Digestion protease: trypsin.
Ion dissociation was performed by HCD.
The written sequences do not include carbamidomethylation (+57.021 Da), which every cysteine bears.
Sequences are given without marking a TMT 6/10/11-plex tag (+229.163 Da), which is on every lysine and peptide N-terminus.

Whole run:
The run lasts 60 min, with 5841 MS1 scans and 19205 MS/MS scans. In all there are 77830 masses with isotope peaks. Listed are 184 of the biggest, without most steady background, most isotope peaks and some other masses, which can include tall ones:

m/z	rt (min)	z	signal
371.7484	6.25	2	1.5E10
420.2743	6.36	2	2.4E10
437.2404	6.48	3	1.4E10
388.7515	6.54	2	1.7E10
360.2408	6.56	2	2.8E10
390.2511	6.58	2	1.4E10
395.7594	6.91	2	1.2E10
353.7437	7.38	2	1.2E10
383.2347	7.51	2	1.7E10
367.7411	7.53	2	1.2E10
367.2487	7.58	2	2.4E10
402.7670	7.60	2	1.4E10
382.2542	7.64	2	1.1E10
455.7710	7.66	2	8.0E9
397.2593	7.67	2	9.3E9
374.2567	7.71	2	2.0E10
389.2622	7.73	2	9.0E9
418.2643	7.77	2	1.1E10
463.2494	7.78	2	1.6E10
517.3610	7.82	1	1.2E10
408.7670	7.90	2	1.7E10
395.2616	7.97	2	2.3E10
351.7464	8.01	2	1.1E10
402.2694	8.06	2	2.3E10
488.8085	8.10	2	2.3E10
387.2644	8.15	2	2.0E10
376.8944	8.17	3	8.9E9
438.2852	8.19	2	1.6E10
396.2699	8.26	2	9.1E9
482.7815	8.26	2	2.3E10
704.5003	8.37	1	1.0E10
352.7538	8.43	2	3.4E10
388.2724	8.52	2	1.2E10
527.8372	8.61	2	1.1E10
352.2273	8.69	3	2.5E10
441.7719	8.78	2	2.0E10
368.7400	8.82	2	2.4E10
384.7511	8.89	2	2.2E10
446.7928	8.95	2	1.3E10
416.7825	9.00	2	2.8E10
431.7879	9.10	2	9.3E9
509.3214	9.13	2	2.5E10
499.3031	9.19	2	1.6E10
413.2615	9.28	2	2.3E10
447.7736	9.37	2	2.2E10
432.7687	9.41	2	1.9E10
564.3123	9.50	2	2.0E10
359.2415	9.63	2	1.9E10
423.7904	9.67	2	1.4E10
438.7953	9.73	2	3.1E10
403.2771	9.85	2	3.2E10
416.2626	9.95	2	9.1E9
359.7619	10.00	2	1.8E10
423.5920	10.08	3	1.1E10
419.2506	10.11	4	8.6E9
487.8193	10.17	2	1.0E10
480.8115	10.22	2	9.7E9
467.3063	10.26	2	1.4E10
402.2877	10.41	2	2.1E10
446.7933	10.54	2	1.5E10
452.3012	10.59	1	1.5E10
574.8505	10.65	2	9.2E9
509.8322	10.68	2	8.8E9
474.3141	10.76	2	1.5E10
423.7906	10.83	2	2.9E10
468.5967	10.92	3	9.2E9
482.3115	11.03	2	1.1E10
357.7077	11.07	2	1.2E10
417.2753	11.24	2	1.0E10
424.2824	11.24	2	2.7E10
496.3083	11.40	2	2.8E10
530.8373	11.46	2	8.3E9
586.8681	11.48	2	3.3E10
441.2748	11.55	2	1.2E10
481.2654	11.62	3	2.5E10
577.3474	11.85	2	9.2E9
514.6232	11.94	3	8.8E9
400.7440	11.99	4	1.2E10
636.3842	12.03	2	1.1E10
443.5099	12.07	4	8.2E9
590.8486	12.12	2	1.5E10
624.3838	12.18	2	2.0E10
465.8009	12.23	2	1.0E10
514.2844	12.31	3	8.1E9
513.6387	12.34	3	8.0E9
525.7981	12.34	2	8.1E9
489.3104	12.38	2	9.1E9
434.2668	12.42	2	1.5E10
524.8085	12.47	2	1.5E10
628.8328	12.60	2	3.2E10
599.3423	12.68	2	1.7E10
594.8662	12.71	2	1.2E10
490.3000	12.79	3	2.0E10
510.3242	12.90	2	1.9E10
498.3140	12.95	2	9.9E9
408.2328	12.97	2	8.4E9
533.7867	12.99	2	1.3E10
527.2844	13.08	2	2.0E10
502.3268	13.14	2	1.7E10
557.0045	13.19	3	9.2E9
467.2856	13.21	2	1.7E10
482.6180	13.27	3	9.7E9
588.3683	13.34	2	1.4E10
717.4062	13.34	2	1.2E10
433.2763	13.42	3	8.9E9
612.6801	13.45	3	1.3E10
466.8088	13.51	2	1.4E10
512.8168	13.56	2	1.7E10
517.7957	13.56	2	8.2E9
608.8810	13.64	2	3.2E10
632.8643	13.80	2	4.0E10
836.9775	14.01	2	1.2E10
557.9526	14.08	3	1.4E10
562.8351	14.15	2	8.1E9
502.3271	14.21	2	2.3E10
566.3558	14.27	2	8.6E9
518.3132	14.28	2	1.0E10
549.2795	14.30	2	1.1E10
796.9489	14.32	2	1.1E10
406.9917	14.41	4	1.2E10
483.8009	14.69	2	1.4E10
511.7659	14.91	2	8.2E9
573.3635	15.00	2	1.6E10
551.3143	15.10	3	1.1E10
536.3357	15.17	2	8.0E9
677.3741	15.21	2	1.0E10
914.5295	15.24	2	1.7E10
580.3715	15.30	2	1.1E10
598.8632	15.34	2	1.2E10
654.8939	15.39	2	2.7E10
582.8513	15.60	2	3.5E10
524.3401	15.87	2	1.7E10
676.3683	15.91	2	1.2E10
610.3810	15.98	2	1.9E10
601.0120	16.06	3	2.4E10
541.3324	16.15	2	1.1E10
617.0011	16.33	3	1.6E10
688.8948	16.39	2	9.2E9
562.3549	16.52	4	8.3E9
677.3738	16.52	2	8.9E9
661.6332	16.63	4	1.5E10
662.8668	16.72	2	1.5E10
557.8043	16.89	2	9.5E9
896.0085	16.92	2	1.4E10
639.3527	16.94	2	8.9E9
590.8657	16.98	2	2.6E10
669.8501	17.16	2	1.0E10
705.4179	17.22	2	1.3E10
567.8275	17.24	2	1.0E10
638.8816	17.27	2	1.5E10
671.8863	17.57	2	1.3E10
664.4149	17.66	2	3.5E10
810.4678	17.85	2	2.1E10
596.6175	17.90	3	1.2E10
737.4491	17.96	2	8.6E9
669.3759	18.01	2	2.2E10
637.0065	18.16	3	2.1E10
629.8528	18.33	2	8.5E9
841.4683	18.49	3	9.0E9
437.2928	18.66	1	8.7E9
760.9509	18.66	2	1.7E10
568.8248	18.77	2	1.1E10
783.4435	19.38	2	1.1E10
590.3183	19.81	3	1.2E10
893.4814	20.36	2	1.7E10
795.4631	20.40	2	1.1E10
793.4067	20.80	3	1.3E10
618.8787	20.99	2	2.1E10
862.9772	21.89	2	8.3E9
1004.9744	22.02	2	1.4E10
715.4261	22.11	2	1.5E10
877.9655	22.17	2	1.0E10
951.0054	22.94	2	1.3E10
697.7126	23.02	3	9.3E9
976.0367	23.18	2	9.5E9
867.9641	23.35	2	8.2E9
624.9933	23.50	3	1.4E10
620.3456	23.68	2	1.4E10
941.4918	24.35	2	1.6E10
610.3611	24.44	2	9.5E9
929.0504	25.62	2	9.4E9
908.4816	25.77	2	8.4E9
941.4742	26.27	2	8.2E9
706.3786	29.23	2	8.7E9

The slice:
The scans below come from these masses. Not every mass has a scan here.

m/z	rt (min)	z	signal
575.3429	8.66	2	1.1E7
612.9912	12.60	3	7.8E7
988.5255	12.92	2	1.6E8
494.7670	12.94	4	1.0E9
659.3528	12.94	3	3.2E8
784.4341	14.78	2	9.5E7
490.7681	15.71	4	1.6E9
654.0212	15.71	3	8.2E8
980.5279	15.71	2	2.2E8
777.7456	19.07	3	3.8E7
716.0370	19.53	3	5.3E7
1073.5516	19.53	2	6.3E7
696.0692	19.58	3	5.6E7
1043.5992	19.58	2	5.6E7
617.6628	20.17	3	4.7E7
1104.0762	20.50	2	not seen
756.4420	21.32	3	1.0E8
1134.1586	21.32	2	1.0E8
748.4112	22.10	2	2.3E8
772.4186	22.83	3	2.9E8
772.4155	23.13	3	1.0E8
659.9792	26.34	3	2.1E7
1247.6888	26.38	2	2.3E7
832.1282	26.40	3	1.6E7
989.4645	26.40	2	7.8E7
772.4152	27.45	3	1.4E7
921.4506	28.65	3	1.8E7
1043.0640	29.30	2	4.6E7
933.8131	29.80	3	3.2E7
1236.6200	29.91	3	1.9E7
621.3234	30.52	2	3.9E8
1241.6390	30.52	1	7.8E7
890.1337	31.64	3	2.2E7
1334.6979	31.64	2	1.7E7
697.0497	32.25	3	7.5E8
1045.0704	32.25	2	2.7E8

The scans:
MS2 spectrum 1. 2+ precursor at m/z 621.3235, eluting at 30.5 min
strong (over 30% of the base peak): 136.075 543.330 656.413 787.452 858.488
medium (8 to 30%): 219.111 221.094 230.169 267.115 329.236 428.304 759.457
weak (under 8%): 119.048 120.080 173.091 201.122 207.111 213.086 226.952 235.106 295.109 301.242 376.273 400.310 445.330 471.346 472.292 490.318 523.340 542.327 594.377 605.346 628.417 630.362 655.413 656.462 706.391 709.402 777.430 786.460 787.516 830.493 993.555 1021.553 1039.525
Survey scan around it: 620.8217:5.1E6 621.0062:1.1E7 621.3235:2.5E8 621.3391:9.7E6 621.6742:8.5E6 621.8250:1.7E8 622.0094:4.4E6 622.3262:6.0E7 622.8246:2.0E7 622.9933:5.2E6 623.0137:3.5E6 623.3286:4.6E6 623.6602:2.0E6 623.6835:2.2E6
First choice: VVDLMAYMA (very strong, 99%)
Marked peaks: {"136.075": "imm. Y", "207.111": "internal-AY-28", "221.094": "y2", "230.169": "whole tag", "235.106": "internal-AY", "267.115": "internal-YM-28", "295.109": "internal-YM", "301.242": "a1", "329.236": "b1", "400.310": "a2", "428.304": "b2", "543.330": "b3", "628.417": "a4", "656.413": "b4", "759.457": "a5", "787.452": "b5", "830.493": "a6", "858.488": "b6", "993.555": "a7", "1021.553": "b7"}

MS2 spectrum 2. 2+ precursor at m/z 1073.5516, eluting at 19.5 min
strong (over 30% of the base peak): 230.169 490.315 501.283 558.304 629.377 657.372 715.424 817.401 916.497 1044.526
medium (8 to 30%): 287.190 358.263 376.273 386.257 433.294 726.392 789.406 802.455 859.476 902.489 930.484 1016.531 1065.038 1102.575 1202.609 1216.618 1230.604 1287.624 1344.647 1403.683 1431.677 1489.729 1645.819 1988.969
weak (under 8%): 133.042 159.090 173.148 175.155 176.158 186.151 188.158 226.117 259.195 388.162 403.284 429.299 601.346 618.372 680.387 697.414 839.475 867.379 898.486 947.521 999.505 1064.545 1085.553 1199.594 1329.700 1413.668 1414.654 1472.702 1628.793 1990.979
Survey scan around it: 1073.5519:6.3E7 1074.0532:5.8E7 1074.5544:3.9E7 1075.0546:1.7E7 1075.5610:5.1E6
First choice: GVDGVCLNWGGSPQGGK (very strong, 99%)
Marked peaks: {"133.042": "imm. C(cam)", "159.090": "imm. W", "226.117": "internal-PQ", "230.169": "whole tag", "259.195": "a1", "287.190": "b1", "358.263": "a2", "376.273": "y1", "386.257": "b2", "388.162": "internal-CLN", "433.294": "y2", "490.315": "y3", "501.283": "b3", "558.304": "b4", "601.346": "y4-17", "618.372": "y4", "629.377": "a5", "657.372": "b5", "715.424": "y5", "789.406": "a6", "802.455": "y6", "817.401": "b6", "859.476": "y7", "898.486": "y8-18", "902.489": "a7", "916.497": "y8", "930.484": "b7", "1016.531": "a8", "1044.526": "b8", "1064.545": "precursor-18^2+", "1065.038": "precursor-17^2+", "1085.553": "y9-17", "1102.575": "y9", "1199.594": "y10-17", "1202.609": "a9", "1216.618": "y10", "1230.604": "b9", "1287.624": "b10", "1329.700": "y11", "1344.647": "b11", "1403.683": "a12", "1413.668": "b12-18", "1414.654": "b12-17", "1431.677": "b12", "1472.702": "y12-17", "1489.729": "y12", "1628.793": "y14-17", "1645.819": "y14"}

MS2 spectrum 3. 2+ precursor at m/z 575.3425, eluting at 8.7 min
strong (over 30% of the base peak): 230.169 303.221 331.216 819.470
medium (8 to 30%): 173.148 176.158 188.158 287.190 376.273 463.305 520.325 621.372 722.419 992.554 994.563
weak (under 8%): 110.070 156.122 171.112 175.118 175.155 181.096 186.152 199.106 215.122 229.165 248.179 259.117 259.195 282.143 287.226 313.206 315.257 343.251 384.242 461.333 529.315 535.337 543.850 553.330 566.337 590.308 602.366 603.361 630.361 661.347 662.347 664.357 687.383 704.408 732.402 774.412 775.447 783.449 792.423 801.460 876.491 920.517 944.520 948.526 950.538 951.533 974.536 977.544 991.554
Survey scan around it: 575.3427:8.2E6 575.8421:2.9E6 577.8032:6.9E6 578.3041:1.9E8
First choice: TPTTGSK (very strong, 99%)
Marked peaks: {"171.112": "internal-PT-28", "181.096": "internal-PT-18", "199.106": "internal-PT", "230.169": "whole tag", "303.221": "a1", "331.216": "b1", "376.273": "y1", "463.305": "y2", "520.325": "y3", "529.315": "b3", "566.337": "precursor-18^2+", "602.366": "a4", "603.361": "y4-18", "621.372": "y4", "630.361": "b4", "687.383": "b5", "704.408": "y5-18", "722.419": "y5", "774.412": "b6", "801.460": "y6-18", "819.470": "y6"}

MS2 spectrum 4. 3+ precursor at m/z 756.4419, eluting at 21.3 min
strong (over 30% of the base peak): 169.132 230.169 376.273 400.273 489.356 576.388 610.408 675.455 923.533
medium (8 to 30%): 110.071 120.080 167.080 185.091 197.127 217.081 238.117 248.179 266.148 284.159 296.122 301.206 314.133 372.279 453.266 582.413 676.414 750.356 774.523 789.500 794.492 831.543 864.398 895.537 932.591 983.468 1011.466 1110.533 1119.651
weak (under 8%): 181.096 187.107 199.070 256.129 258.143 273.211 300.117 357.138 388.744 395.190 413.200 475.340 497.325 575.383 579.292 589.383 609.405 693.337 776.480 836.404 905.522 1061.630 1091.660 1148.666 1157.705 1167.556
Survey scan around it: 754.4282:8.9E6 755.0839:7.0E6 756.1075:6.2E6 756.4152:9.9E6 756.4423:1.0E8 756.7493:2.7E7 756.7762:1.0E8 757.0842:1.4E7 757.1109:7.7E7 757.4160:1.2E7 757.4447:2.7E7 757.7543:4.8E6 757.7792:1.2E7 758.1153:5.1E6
First choice: AVPLPSEPVSETGVVSIK (very strong, 99%)
Marked peaks: {"167.080": "internal-PS-18", "169.132": "internal-VP-28", "185.091": "internal-PS", "187.107": "internal-VS", "197.127": "internal-VP", "199.070": "internal-SE-18", "217.081": "internal-SE", "230.169": "whole tag", "258.143": "internal-TGV", "266.148": "internal-PVS-18", "273.211": "a1", "284.159": "internal-PVS", "296.122": "internal-PSE-18", "301.206": "b1", "314.133": "internal-PSE", "372.279": "a2", "376.273": "y1", "400.273": "b2", "413.200": "internal-SEPV", "489.356": "y2", "497.325": "b3", "576.388": "y3", "582.413": "a4", "610.408": "b4", "675.455": "y4", "774.523": "y5", "776.480": "b6-18", "794.492": "b6", "831.543": "y6", "895.537": "a7", "905.522": "b7-18", "923.533": "b7", "932.591": "y7", "1061.630": "y8", "1091.660": "a9", "1119.651": "b9", "1148.666": "y9"}

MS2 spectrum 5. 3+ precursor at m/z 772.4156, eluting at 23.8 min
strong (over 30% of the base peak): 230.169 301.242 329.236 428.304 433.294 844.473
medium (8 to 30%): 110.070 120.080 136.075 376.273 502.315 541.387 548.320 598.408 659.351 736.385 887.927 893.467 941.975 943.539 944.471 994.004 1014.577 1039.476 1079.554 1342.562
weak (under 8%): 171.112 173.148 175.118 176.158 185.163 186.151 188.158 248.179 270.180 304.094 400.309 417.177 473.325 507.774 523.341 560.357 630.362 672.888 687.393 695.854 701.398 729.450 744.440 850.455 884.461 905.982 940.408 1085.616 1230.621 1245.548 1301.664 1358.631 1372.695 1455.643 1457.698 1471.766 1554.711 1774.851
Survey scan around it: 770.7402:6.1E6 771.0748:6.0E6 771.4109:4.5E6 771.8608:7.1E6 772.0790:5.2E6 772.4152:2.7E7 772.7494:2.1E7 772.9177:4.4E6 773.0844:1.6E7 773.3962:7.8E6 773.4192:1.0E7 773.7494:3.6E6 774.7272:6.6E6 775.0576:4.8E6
First choice: VVIGMDVAASEFYRN[Deamidated]GK (very strong, 99%)
Marked peaks: {"120.080": "imm. F", "136.075": "imm. Y", "171.112": "internal-IG", "230.169": "whole tag", "270.180": "internal-VIG", "301.242": "a1", "304.094": "internal-GMD", "329.236": "b1", "376.273": "y1", "400.309": "a2", "417.177": "internal-IGMD", "428.304": "b2", "433.294": "y2", "507.774": "y6^2+", "541.387": "b3", "548.320": "y3", "598.408": "b4", "687.393": "y4-17", "729.450": "b5", "736.385": "y11^2+", "844.473": "b6", "850.455": "y5-17", "884.461": "b14^2+", "887.927": "y14^2+", "941.975": "b15^2+", "943.539": "b7", "944.471": "y15^2+", "994.004": "y16^2+", "1014.577": "b8", "1085.616": "b9", "1230.621": "y8", "1301.664": "y9", "1372.695": "y10", "1471.766": "y11", "1774.851": "y14"}

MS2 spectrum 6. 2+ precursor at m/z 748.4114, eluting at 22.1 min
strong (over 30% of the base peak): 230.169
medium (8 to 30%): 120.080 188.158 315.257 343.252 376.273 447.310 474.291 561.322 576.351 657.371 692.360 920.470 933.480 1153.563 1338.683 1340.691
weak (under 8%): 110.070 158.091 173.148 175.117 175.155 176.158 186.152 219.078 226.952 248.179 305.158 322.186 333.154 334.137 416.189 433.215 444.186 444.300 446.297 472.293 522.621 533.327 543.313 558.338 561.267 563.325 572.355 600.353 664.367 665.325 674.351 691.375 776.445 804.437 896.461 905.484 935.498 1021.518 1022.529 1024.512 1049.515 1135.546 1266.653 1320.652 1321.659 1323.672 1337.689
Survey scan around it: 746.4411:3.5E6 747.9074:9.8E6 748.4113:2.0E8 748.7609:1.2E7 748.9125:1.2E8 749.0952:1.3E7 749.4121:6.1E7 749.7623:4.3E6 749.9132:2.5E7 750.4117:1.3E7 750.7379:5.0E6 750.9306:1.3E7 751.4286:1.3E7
First choice: IMSMIDEAK (very strong, 99%)
Marked peaks: {"230.169": "whole tag", "315.257": "a1", "343.252": "b1", "376.273": "y1", "446.297": "a2", "447.310": "y2", "474.291": "b2", "533.327": "a3", "543.313": "b3-18", "558.338": "y3-18", "561.322": "b3", "576.351": "y3", "664.367": "a4", "674.351": "b4-18", "691.375": "y4", "692.360": "b4", "920.470": "b6", "935.498": "y6", "1021.518": "a7", "1022.529": "y7", "1049.515": "b7", "1153.563": "y8"}
Another precursor seems to contribute: LEQGFELQFR (2+, m/z 748.40): y1 175.117, y2 322.186, b2 472.293, y4 563.325, b3 600.353, b4 657.371, b5 804.437, y7 896.461, b6 933.480, y8 1024.512

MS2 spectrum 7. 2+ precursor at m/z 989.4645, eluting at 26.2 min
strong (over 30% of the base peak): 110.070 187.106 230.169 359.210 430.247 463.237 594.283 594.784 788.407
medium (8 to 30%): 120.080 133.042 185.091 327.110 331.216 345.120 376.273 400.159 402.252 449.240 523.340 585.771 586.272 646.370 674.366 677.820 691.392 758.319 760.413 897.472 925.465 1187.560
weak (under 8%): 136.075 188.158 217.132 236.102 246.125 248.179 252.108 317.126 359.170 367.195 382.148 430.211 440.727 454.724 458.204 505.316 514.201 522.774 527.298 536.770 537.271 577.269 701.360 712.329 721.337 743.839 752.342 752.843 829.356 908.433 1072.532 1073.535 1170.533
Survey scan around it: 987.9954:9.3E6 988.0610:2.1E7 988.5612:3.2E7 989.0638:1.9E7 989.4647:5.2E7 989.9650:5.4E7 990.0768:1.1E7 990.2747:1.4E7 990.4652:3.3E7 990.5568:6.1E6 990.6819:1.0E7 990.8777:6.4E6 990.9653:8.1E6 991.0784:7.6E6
First choice: EAPFNHFDPSCLFPA (very strong, 99%)
Marked peaks: {"110.070": "imm. H", "120.080": "imm. F", "133.042": "imm. C(cam)", "185.091": "internal-PS", "187.106": "y2", "230.169": "whole tag", "252.108": "internal-NH", "327.110": "internal-PSC-18", "331.216": "a1", "345.120": "internal-PSC", "359.170": "internal-PFN", "359.210": "b1", "400.159": "internal-HFD", "402.252": "a2", "430.247": "b2", "458.204": "internal-PSCL", "514.201": "internal-NHFD", "527.298": "b3", "536.770": "b7^2+", "537.271": "b7^2+ M+1", "585.771": "b8-17^2+", "586.272": "b8-17^2+ M+1", "594.283": "b8^2+", "594.784": "b8^2+ M+1", "646.370": "a4", "674.366": "b4", "758.319": "internal-PFNHFD", "760.413": "a5", "788.407": "b5", "897.472": "a6", "908.433": "b6-17", "925.465": "b6", "1072.532": "b7", "1073.535": "b7 M+1", "1170.533": "b8-17", "1187.560": "b8"}

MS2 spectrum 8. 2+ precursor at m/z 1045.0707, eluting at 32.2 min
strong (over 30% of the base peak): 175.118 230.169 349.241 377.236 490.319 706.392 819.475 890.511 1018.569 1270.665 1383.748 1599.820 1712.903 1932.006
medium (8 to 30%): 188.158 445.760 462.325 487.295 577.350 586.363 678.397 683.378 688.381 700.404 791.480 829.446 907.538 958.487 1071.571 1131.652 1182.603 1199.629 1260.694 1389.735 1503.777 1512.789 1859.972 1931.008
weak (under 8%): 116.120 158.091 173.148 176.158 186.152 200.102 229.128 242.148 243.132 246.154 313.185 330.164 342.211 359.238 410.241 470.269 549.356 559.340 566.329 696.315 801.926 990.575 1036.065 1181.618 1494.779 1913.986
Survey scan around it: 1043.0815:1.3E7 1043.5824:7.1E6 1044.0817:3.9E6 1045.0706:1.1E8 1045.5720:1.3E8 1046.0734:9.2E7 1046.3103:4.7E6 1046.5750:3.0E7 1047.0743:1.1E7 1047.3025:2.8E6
First choice: FLSELAQLEENVQLAR (very strong, 99%)
Marked peaks: {"158.091": "y1-17", "175.118": "y1", "200.102": "internal-AQ", "229.128": "y2-17", "230.169": "whole tag", "242.148": "internal-QL", "243.132": "internal-EL", "246.154": "y2", "313.185": "internal-LAQ", "330.164": "internal-LSE", "342.211": "y3-17", "349.241": "a1", "359.238": "y3", "377.236": "b1", "462.325": "a2", "470.269": "y4-17", "487.295": "y4", "490.319": "b2", "549.356": "a3", "559.340": "b3-18", "577.350": "b3", "586.363": "y5", "678.397": "a4", "683.378": "y6-17", "688.381": "b4-18", "700.404": "y6", "706.392": "b4", "791.480": "a5", "819.475": "b5", "829.446": "y7", "890.511": "b6", "958.487": "y8", "990.575": "a7", "1018.569": "b7", "1036.065": "precursor-18^2+", "1071.571": "y9", "1131.652": "b8", "1181.618": "y10-18", "1182.603": "y10-17", "1199.629": "y10", "1260.694": "b9", "1270.665": "y11", "1383.748": "y12", "1389.735": "b10", "1494.779": "y13-18", "1503.777": "b11", "1512.789": "y13", "1599.820": "y14", "1712.903": "y15"}

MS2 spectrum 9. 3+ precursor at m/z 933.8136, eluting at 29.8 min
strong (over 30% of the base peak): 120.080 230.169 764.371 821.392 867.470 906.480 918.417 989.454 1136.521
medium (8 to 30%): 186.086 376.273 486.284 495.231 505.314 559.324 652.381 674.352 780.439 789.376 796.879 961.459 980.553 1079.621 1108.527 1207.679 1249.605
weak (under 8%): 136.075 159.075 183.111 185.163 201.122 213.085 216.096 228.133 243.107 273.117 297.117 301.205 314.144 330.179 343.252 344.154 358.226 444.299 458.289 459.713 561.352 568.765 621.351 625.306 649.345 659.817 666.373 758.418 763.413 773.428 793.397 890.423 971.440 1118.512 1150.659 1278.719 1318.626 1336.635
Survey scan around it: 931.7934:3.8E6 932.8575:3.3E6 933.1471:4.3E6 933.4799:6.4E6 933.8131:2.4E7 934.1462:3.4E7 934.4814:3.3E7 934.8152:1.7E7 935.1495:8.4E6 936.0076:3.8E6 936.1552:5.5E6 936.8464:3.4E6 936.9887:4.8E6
First choice: LTDDDEAFLSANAGAVLSQFEK (very strong, 99%)
Marked peaks: {"120.080": "imm. F", "159.075": "internal-SA", "183.111": "internal-LS-18", "186.086": "internal-AN", "201.122": "internal-LS", "216.096": "internal-SQ", "228.133": "internal-GAV", "230.169": "whole tag", "243.107": "internal-NAG", "273.117": "internal-SAN", "314.144": "internal-ANAG", "343.252": "b1", "344.154": "internal-SANA", "376.273": "y1", "444.299": "b2", "505.314": "y2", "559.324": "b3", "652.381": "y3", "674.352": "b4", "763.413": "y4-17", "780.439": "y4", "789.376": "b5", "867.470": "y5", "890.423": "a6", "918.417": "b6", "961.459": "a7", "971.440": "b7-18", "980.553": "y6", "989.454": "b7", "1079.621": "y7", "1108.527": "a8", "1118.512": "b8-18", "1136.521": "b8", "1150.659": "y8", "1207.679": "y9", "1249.605": "b9", "1278.719": "y10", "1318.626": "b10-18", "1336.635": "b10"}

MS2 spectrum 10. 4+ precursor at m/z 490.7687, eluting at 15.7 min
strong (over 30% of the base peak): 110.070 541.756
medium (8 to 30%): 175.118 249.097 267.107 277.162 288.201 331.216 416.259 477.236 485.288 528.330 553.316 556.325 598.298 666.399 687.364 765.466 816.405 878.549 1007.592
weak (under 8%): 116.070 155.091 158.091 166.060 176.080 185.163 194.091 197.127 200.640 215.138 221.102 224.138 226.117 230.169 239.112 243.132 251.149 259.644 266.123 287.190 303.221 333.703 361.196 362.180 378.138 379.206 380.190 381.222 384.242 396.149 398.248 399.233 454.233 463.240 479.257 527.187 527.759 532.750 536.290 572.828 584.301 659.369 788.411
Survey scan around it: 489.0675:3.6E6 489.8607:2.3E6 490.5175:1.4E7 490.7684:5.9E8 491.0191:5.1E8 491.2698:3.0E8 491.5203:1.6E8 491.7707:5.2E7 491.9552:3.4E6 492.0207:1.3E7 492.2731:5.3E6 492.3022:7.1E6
First choice: TPGAMEHELVLHQLR (very strong, 99%)
Marked peaks: {"110.070": "imm. H", "158.091": "y1-17", "175.118": "y1", "215.138": "internal-EL-28", "226.117": "internal-PGA", "230.169": "whole tag", "239.112": "internal-EH-28", "243.132": "internal-EL", "249.097": "internal-EH-18", "251.149": "internal-LH", "266.123": "internal-HQ", "267.107": "internal-EH", "277.162": "y4^2+", "288.201": "y2", "303.221": "a1", "331.216": "b1", "333.703": "y5^2+", "362.180": "internal-HEL-18", "378.138": "internal-EHE-18", "379.206": "internal-LHQ", "380.190": "internal-HEL", "396.149": "internal-EHE", "398.248": "y3-18", "399.233": "y3-17", "416.259": "y3", "477.236": "b7^2+", "479.257": "internal-HELV", "485.288": "b3", "527.187": "internal-MEHE", "528.330": "a4", "532.750": "b8-18^2+", "536.290": "y4-17", "541.756": "b8^2+", "553.316": "y4", "556.325": "b4", "572.828": "y9^2+", "598.298": "b9^2+", "659.369": "a5", "666.399": "y5", "687.364": "b5", "765.466": "y6", "788.411": "a6", "816.405": "b6", "878.549": "y7", "1007.592": "y8"}

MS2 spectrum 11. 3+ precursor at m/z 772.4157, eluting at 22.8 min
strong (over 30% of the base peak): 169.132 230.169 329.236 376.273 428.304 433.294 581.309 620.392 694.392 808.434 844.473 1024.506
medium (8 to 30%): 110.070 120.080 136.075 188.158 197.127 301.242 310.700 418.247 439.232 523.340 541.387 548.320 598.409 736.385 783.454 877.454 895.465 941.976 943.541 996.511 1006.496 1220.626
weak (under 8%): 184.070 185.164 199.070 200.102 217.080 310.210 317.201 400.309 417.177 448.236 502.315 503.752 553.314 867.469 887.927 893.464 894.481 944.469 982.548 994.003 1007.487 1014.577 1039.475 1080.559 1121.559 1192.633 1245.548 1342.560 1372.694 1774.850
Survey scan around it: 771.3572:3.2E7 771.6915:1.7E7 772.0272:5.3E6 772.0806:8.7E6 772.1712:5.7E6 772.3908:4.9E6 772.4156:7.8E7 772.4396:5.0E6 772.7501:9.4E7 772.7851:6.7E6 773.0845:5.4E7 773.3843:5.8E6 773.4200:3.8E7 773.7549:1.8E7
Same precursor as scan 5. Shared peaks include scan 5's y2, y3, y10, y11^2+, y14, y14^2+, y15^2+ and y16^2+.
First choice: VVIGMDVAASEFYRN[Deamidated]GK (very strong, 98%)
Marked peaks: {"120.080": "imm. F", "136.075": "imm. Y", "230.169": "whole tag", "301.242": "a1", "329.236": "b1", "376.273": "y1", "400.309": "a2", "417.177": "internal-IGMD", "428.304": "b2", "433.294": "y2", "541.387": "b3", "548.320": "y3", "598.409": "b4", "736.385": "y11^2+", "844.473": "b6", "887.927": "y14^2+", "941.976": "b15^2+", "943.541": "b7", "944.469": "y15^2+", "994.003": "y16^2+", "1014.577": "b8", "1372.694": "y10", "1774.850": "y14"}
Another precursor seems to contribute: STYLNSEPVIAQYPFK (3+, m/z 772.43): b2 418.247, y2 523.340, b3 581.309, y3 620.392, b4 694.392, y4 783.454, b5 808.434, b6 895.465, y6 982.548, b7 1024.506, b8 1121.559, b9 1220.626

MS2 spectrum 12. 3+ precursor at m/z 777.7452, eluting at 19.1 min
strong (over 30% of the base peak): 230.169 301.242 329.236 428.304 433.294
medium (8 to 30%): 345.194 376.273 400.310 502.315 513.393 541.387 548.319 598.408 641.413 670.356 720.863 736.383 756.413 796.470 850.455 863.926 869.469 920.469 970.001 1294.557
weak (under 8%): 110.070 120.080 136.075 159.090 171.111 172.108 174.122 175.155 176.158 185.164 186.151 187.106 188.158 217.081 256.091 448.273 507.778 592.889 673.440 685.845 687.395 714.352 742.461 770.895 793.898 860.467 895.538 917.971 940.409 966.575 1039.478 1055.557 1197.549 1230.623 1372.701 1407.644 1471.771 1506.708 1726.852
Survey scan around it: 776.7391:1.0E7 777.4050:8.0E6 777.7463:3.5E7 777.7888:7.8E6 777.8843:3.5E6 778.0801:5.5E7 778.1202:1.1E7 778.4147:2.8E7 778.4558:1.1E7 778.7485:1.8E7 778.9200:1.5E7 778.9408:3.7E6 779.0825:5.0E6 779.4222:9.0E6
Against scan 11, this peptide measures about 15.99 Da heavier. Shared peaks include that scan's b2, b3, b4, y1, y2, y3, y10 and y11^2+. Moved by the same mass: scan 11's b6 to 860.467.
First choice: VVIGM[Oxidation]DVAASEFYRN[Deamidated]GK (very strong, 99%)
Marked peaks: {"120.080": "imm. F", "136.075": "imm. Y", "171.111": "internal-IG", "217.081": "internal-SE", "230.169": "whole tag", "301.242": "a1", "329.236": "b1", "376.273": "y1", "400.310": "a2", "428.304": "b2", "433.294": "y2", "507.778": "y6^2+", "513.393": "a3", "541.387": "b3", "548.319": "y3", "598.408": "b4", "687.395": "y4-17", "736.383": "y11^2+", "756.413": "precursor-64^3+", "793.898": "y12^2+", "796.470": "b6-64", "850.455": "y5-17", "860.467": "b6", "895.538": "b7-64", "966.575": "b8-64", "1230.623": "y8", "1372.701": "y10", "1471.771": "y11", "1726.852": "y14-64"}

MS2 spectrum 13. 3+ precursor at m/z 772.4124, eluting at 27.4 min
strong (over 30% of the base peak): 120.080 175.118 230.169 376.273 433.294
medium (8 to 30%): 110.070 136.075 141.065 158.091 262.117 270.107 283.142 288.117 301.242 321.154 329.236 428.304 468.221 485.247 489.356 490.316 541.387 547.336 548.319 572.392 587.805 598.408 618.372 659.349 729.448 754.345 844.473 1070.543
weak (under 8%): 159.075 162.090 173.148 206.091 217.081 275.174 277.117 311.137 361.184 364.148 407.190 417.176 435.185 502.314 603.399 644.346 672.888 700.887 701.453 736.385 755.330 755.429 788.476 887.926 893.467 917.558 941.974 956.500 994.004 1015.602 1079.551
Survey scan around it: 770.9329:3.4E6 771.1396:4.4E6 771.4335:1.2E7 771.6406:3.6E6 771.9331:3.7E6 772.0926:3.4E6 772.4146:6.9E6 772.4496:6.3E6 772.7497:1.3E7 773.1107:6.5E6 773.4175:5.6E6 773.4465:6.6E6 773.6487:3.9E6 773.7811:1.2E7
The same precursor as scan 5, but 4 min later. Shared peaks include that scan's b6, b15^2+, y1, y2, y3, y11^2+, y14^2+ and y16^2+.
First choice: VVIGMDVAASEFYRN[Deamidated]GK (strong, 90%)
Marked peaks: {"120.080": "imm. F", "136.075": "imm. Y", "230.169": "whole tag", "270.107": "internal-ASE-18", "288.117": "internal-ASE", "301.242": "a1", "329.236": "b1", "364.148": "internal-SEF", "376.273": "y1", "417.176": "internal-IGMD", "428.304": "b2", "433.294": "y2", "435.185": "internal-ASEF", "541.387": "b3", "548.319": "y3", "598.408": "b4", "701.453": "a5", "729.448": "b5", "736.385": "y11^2+", "844.473": "b6", "887.926": "y14^2+", "941.974": "b15^2+", "994.004": "y16^2+"}

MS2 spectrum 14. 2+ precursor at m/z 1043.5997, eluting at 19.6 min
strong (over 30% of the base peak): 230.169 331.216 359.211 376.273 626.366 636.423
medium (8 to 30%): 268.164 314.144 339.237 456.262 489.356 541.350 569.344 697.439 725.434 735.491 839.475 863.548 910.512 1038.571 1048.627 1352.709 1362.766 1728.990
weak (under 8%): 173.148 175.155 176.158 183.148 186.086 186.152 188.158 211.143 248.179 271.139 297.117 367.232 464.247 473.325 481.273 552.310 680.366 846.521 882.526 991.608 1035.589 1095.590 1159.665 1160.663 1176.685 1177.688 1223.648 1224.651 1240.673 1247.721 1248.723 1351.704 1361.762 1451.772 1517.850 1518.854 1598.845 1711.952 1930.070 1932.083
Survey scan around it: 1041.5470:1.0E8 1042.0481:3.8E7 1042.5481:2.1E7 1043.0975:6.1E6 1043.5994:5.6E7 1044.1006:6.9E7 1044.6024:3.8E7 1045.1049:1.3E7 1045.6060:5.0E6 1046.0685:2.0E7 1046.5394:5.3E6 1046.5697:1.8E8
First choice: EPLGVNAQGQQVFLK (very strong, 99%)
Marked peaks: {"183.148": "internal-PL-28", "186.086": "internal-NA", "211.143": "internal-PL", "230.169": "whole tag", "268.164": "internal-PLG", "271.139": "internal-GVN", "314.144": "internal-NAQ", "331.216": "a1", "359.211": "b1", "367.232": "internal-PLGV", "376.273": "y1", "456.262": "b2", "481.273": "internal-PLGVN", "489.356": "y2", "541.350": "a3", "552.310": "internal-PLGVNA", "569.344": "b3", "626.366": "b4", "636.423": "y3", "697.439": "a5", "725.434": "b5", "735.491": "y4", "839.475": "b6", "846.521": "y5-17", "863.548": "y5", "910.512": "b7", "991.608": "y6", "1038.571": "b8", "1048.627": "y7", "1095.590": "b9", "1159.665": "y8-17", "1160.663": "y8-17 M+1", "1176.685": "y8", "1177.688": "y8 M+1", "1223.648": "b10", "1224.651": "b10 M+1", "1247.721": "y9", "1248.723": "y9 M+1", "1351.704": "b11", "1352.709": "b11 M+1", "1361.762": "y10", "1362.766": "y10 M+1", "1517.850": "y12"}

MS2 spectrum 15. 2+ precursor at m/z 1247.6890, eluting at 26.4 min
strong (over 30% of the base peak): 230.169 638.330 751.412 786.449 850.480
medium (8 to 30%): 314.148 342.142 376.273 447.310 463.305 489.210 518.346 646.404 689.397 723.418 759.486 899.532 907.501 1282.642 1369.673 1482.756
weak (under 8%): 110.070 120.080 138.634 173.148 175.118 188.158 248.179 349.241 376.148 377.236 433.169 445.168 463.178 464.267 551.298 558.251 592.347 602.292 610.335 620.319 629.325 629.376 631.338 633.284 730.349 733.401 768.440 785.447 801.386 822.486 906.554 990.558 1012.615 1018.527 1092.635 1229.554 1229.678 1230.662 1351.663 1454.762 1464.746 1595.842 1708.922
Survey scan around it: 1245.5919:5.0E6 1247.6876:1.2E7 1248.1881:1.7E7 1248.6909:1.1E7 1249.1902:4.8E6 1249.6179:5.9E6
First choice: FSSSIVGPYDSIILPPESK (very strong, 99%)
Marked peaks: {"120.080": "imm. F", "230.169": "whole tag", "349.241": "a1", "376.148": "internal-PYD", "376.273": "y1", "377.236": "b1", "433.169": "internal-GPYD", "463.178": "internal-PYDS", "463.305": "y2", "464.267": "b2", "551.298": "b3", "592.347": "y3", "610.335": "a4", "620.319": "b4-18", "638.330": "b4", "689.397": "y4", "723.418": "a5", "733.401": "b5-18", "751.412": "b5", "768.440": "y5-18", "786.449": "y5", "822.486": "a6", "850.480": "b6", "899.532": "y6", "907.501": "b7", "1012.615": "y7", "1282.642": "b10", "1351.663": "b11-18", "1369.673": "b11", "1454.762": "a12", "1464.746": "b12-18", "1482.756": "b12", "1595.842": "b13", "1708.922": "b14"}

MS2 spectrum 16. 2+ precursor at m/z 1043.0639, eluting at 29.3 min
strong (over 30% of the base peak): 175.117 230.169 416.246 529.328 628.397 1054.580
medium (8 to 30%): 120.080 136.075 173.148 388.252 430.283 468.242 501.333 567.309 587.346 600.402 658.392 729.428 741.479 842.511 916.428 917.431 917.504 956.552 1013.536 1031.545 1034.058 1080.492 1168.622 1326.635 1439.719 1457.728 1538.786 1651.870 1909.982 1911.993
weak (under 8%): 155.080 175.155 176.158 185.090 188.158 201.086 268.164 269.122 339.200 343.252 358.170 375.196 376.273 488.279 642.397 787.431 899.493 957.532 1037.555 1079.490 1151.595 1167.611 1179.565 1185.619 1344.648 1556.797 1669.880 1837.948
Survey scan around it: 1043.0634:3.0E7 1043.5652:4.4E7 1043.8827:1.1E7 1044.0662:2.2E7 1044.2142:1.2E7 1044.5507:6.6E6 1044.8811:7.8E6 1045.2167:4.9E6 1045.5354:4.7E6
First choice: no confident match

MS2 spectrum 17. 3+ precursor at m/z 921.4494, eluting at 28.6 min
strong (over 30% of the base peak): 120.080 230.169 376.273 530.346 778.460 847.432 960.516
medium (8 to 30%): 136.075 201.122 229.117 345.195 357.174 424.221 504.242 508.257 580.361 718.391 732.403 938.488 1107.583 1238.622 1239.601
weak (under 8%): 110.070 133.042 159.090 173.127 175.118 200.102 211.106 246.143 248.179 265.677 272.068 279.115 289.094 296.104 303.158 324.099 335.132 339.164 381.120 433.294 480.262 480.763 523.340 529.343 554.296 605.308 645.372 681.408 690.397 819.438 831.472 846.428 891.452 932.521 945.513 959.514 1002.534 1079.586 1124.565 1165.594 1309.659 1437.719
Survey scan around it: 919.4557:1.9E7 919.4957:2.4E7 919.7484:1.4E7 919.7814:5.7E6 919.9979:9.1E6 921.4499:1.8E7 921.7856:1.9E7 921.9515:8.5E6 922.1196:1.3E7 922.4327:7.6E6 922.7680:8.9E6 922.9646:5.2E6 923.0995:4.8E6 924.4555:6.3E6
First choice: DYPLELFMAQCYGNVSDPGK (very strong, 99%)
Marked peaks: {"120.080": "imm. F", "133.042": "imm. C(cam)", "136.075": "imm. Y", "200.102": "internal-AQ", "230.169": "whole tag", "265.677": "y3^2+", "279.115": "internal-FM", "289.094": "internal-QC", "296.104": "internal-CY-28", "324.099": "internal-CY", "335.132": "internal-YGN", "345.195": "b1", "376.273": "y1", "381.120": "internal-CYG", "433.294": "y2", "480.262": "a2", "508.257": "b2", "530.346": "y3", "605.308": "b3", "645.372": "y4", "690.397": "a4", "718.391": "b4", "732.403": "y5", "819.438": "a5", "831.472": "y6", "847.432": "b5", "932.521": "a6", "945.513": "y7", "960.516": "b6", "1002.534": "y8", "1079.586": "a7", "1107.583": "b7", "1165.594": "y9", "1238.622": "b8", "1309.659": "b9", "1437.719": "b10"}

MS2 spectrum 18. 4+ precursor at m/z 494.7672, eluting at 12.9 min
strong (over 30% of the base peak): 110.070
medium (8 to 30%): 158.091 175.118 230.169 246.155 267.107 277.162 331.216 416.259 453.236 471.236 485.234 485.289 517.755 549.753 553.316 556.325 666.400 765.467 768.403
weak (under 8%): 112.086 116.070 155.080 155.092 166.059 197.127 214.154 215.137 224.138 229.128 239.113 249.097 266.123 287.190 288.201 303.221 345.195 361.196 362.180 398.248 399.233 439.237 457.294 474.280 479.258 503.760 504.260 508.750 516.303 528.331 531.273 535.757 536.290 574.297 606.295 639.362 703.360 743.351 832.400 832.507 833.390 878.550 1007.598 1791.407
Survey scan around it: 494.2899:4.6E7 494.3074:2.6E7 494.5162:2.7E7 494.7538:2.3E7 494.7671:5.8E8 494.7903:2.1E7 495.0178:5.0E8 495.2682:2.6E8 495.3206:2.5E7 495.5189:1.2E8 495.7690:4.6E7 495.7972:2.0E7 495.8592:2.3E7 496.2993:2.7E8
Compared with scan 10, the neutral mass is about 15.99 Da heavier. The peaks in common include that scan's y2, y3, y4, y4^2+, y5, y6, y7 and y8. Shifted by that mass, divided by the ion's charge: that scan's b5 to 703.360, b6 to 832.400, b7^2+ to 485.234, b8^2+ to 549.753, b9^2+ to 606.295.
First choice: TPGAM[Oxidation]EHELVLHQLR (very strong, 99%)
Marked peaks: {"110.070": "imm. H", "112.086": "imm. R-17", "155.080": "internal-PG", "158.091": "y1-17", "175.118": "y1", "230.169": "whole tag", "239.113": "internal-EH-28", "249.097": "internal-EH-18", "266.123": "internal-HQ", "267.107": "internal-EH", "277.162": "y4^2+", "288.201": "y2", "303.221": "a1", "331.216": "b1", "398.248": "y3-18", "399.233": "y3-17", "416.259": "y3", "457.294": "a3", "479.258": "internal-HELV", "485.234": "b7^2+", "485.289": "b3", "528.331": "a4", "536.290": "y4-17", "549.753": "b8^2+", "553.316": "y4", "556.325": "b4", "606.295": "b9^2+", "639.362": "b5-64", "666.400": "y5", "703.360": "b5", "765.467": "y6", "768.403": "b6-64", "832.400": "b6", "878.550": "y7", "1007.598": "y8"}

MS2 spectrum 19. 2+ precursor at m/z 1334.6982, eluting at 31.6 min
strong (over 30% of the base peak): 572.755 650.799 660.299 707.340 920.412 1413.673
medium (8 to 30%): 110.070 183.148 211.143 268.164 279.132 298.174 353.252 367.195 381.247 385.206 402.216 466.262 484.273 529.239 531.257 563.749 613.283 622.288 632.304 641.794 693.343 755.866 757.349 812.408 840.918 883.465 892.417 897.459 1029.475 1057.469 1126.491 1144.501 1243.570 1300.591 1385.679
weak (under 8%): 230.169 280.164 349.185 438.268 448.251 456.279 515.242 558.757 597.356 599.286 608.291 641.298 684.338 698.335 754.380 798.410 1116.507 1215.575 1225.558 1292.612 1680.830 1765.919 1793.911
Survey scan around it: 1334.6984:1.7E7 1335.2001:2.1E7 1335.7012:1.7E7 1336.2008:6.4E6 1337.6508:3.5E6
First choice: GDEEPYHSVGLPIGLPLSSVIPY (very strong, 99%)
Marked peaks: {"110.070": "imm. H", "183.148": "internal-LP-28", "211.143": "internal-LP", "230.169": "whole tag", "268.164": "internal-GLP", "279.132": "y2", "280.164": "internal-PLS-18", "298.174": "internal-PLS", "381.247": "internal-GLPI", "385.206": "internal-PLSS", "402.216": "b2", "484.273": "internal-PLSSV", "531.257": "b3", "597.356": "internal-PLSSVI", "632.304": "a4", "641.298": "internal-PYHSVG", "660.299": "b4", "698.335": "b11-18^2+", "707.340": "b11^2+", "755.866": "b12^2+", "757.349": "b5", "812.408": "b13^2+", "840.918": "b14^2+", "892.417": "a6", "897.459": "b15^2+", "920.412": "b6", "1029.475": "a7", "1057.469": "b7", "1116.507": "a8", "1126.491": "b8-18", "1144.501": "b8", "1215.575": "a9", "1225.558": "b9-18", "1243.570": "b9", "1300.591": "b10", "1385.679": "a11", "1413.673": "b11", "1680.830": "b14", "1765.919": "a15", "1793.911": "b15"}

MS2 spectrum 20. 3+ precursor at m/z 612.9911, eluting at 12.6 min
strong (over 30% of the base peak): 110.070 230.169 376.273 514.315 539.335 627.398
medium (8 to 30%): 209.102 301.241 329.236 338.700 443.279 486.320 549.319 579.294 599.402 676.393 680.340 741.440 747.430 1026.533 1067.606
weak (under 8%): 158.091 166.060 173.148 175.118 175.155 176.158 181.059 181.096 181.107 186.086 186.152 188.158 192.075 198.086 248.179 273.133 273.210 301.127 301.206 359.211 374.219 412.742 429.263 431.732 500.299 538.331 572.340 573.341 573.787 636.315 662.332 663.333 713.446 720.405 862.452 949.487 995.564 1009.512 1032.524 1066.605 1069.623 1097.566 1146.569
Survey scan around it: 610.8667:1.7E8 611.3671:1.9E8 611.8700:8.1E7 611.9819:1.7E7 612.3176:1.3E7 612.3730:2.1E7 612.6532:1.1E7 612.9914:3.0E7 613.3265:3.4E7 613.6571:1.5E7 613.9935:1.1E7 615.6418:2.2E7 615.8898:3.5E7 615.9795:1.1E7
First choice: VNALNM[Oxidation]SDAHYK (weak, 50%) / VNAINM[Oxidation]SDAHYK (weak, 50%)
Marked peaks (top candidate): {"110.070": "imm. H", "158.091": "internal-NA-28", "181.107": "internal-AH-28", "186.086": "internal-NA", "209.102": "internal-AH", "230.169": "whole tag", "273.133": "internal-HY-28", "301.127": "internal-HY", "301.241": "a1", "329.236": "b1", "338.700": "y3^2+", "374.219": "y4^2+", "376.273": "y1", "431.732": "y5^2+", "443.279": "b2", "486.320": "a3", "514.315": "b3", "539.335": "y2", "599.402": "a4", "627.398": "b4", "662.332": "y9^2+", "676.393": "y3", "713.446": "a5", "741.440": "b5", "747.430": "y4", "862.452": "y5", "949.487": "y6", "1026.533": "b8-64", "1032.524": "y7-64", "1097.566": "b9-64", "1146.569": "y8-64"}

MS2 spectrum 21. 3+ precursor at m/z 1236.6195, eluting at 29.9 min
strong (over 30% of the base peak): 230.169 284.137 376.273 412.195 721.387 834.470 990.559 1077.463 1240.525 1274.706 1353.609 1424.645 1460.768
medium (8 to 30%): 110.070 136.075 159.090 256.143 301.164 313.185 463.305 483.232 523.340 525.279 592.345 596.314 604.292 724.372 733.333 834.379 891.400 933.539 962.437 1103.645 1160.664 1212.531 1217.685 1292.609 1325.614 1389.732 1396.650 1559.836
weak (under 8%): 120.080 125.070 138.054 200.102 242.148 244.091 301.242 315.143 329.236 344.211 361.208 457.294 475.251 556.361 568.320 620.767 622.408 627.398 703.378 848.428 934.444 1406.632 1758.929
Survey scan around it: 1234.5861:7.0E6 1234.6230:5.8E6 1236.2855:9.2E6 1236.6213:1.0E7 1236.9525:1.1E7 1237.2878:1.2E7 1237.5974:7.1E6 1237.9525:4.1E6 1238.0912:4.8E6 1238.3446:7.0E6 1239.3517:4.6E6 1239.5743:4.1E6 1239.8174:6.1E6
First choice: MNEETGADYLAPWQLAQVADGGGLGVIEESK with an M+1 precursor (very strong, 99%)
Marked peaks: {"136.075": "imm. Y", "159.090": "imm. W", "200.102": "internal-AQ", "230.169": "whole tag", "242.148": "internal-QL", "244.091": "internal-NE", "256.143": "internal-PW-28", "284.137": "internal-PW", "313.185": "internal-QLA", "315.143": "internal-WQ", "361.208": "b1", "376.273": "y1", "412.195": "internal-PWQ", "463.305": "y2", "475.251": "b2", "483.232": "internal-APWQ", "525.279": "internal-PWQL", "592.345": "y3", "596.314": "internal-PWQLA", "604.292": "b3", "703.378": "y4-18", "721.387": "y4", "724.372": "internal-PWQLAQ", "733.333": "b4", "834.379": "b5", "834.470": "y5", "891.400": "b6", "933.539": "y6", "934.444": "a7", "962.437": "b7", "990.559": "y7", "1077.463": "b8", "1103.645": "y8", "1160.664": "y9", "1212.531": "a9", "1217.685": "y10", "1240.525": "b9", "1274.706": "y11", "1325.614": "a10", "1353.609": "b10", "1389.732": "y12", "1396.650": "a11", "1406.632": "b11-18", "1424.645": "b11", "1460.768": "y13", "1559.836": "y14", "1758.929": "y16"}

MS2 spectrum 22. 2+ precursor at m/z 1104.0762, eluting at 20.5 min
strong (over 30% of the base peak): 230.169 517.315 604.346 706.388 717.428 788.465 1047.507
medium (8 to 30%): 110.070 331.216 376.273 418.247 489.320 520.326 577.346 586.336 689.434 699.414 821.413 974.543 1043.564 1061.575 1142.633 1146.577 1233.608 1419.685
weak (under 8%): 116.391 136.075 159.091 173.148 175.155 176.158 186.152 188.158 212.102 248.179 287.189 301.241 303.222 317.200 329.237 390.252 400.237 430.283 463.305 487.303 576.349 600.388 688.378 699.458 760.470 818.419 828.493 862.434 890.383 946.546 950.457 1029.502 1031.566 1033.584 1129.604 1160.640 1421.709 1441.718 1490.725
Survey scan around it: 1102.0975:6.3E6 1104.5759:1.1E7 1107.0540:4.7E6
First choice: TSVSLAWSVPEDEGGSK (very strong, 99%)
Marked peaks: {"159.091": "imm. W", "230.169": "whole tag", "303.222": "a1", "331.216": "b1", "376.273": "y1", "390.252": "a2", "400.237": "b2-18", "418.247": "b2", "463.305": "y2", "489.320": "a3", "517.315": "b3", "520.326": "y3", "576.349": "a4", "577.346": "y4", "586.336": "b4-18", "604.346": "b4", "688.378": "y5-18", "689.434": "a5", "699.414": "b5-18", "706.388": "y5", "717.428": "b5", "760.470": "a6", "788.465": "b6", "821.413": "y6", "946.546": "a7", "950.457": "y7", "974.543": "b7", "1029.502": "y8-18", "1033.584": "a8", "1043.564": "b8-18", "1047.507": "y8", "1061.575": "b8", "1142.633": "b9-18", "1146.577": "y9", "1160.640": "b9", "1233.608": "y10", "1419.685": "y11", "1490.725": "y12"}

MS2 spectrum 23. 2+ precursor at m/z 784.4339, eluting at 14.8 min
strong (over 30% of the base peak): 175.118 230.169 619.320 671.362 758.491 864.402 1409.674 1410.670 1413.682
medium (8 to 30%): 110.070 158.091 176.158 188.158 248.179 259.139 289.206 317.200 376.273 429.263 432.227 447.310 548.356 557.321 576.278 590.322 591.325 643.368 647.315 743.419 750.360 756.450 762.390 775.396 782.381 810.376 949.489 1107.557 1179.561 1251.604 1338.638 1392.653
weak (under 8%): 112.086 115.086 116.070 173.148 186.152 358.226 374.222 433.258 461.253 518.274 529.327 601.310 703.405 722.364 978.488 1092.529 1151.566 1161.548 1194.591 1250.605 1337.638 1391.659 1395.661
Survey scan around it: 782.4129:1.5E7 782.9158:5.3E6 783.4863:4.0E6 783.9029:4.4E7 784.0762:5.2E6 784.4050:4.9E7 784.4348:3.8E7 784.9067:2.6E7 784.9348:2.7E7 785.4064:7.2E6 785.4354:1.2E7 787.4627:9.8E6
First choice: SDSGAYPLTAK (very strong, 99%)
Marked peaks: {"230.169": "whole tag", "289.206": "a1", "317.200": "b1", "376.273": "y1", "432.227": "b2", "447.310": "y2", "548.356": "y3", "576.278": "b4", "619.320": "a5", "647.315": "b5", "758.491": "y5", "782.381": "a6", "810.376": "b6"}

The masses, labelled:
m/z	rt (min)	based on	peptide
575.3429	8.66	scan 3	TPTTGSK
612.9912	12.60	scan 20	VNALNM[Oxidation]SDAHYK (I or L uncertain)
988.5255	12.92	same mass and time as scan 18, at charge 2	TPGAM[Oxidation]EHELVLHQLR
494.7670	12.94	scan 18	TPGAM[Oxidation]EHELVLHQLR
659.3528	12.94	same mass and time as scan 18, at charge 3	TPGAM[Oxidation]EHELVLHQLR
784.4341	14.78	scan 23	SDSGAYPLTAK
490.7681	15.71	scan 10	TPGAMEHELVLHQLR
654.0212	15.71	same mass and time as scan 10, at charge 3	TPGAMEHELVLHQLR
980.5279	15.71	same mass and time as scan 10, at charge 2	TPGAMEHELVLHQLR
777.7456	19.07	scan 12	VVIGM[Oxidation]DVAASEFYRN[Deamidated]GK
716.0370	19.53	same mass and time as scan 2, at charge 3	GVDGVCLNWGGSPQGGK
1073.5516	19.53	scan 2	GVDGVCLNWGGSPQGGK
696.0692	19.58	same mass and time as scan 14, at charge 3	EPLGVNAQGQQVFLK
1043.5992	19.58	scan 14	EPLGVNAQGQQVFLK
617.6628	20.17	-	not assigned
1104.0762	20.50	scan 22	TSVSLAWSVPEDEGGSK
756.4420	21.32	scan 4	AVPLPSEPVSETGVVSIK
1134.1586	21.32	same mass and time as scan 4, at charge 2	AVPLPSEPVSETGVVSIK
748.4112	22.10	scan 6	IMSMIDEAK
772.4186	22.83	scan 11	VVIGMDVAASEFYRN[Deamidated]GK
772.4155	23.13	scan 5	VVIGMDVAASEFYRN[Deamidated]GK
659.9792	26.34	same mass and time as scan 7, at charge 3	EAPFNHFDPSCLFPA
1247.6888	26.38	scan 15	FSSSIVGPYDSIILPPESK
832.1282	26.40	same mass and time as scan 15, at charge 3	FSSSIVGPYDSIILPPESK
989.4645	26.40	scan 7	EAPFNHFDPSCLFPA
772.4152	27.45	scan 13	VVIGMDVAASEFYRN[Deamidated]GK
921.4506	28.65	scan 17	DYPLELFMAQCYGNVSDPGK
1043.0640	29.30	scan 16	not assigned
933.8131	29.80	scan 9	LTDDDEAFLSANAGAVLSQFEK
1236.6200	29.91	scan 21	MNEETGADYLAPWQLAQVADGGGLGVIEESK with an M+1 precursor
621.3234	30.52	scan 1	VVDLMAYMA
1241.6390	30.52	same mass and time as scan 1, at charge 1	VVDLMAYMA
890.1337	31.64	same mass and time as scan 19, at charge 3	GDEEPYHSVGLPIGLPLSSVIPY
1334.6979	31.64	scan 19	GDEEPYHSVGLPIGLPLSSVIPY
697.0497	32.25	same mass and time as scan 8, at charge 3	FLSELAQLEENVQLAR
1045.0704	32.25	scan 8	FLSELAQLEENVQLAR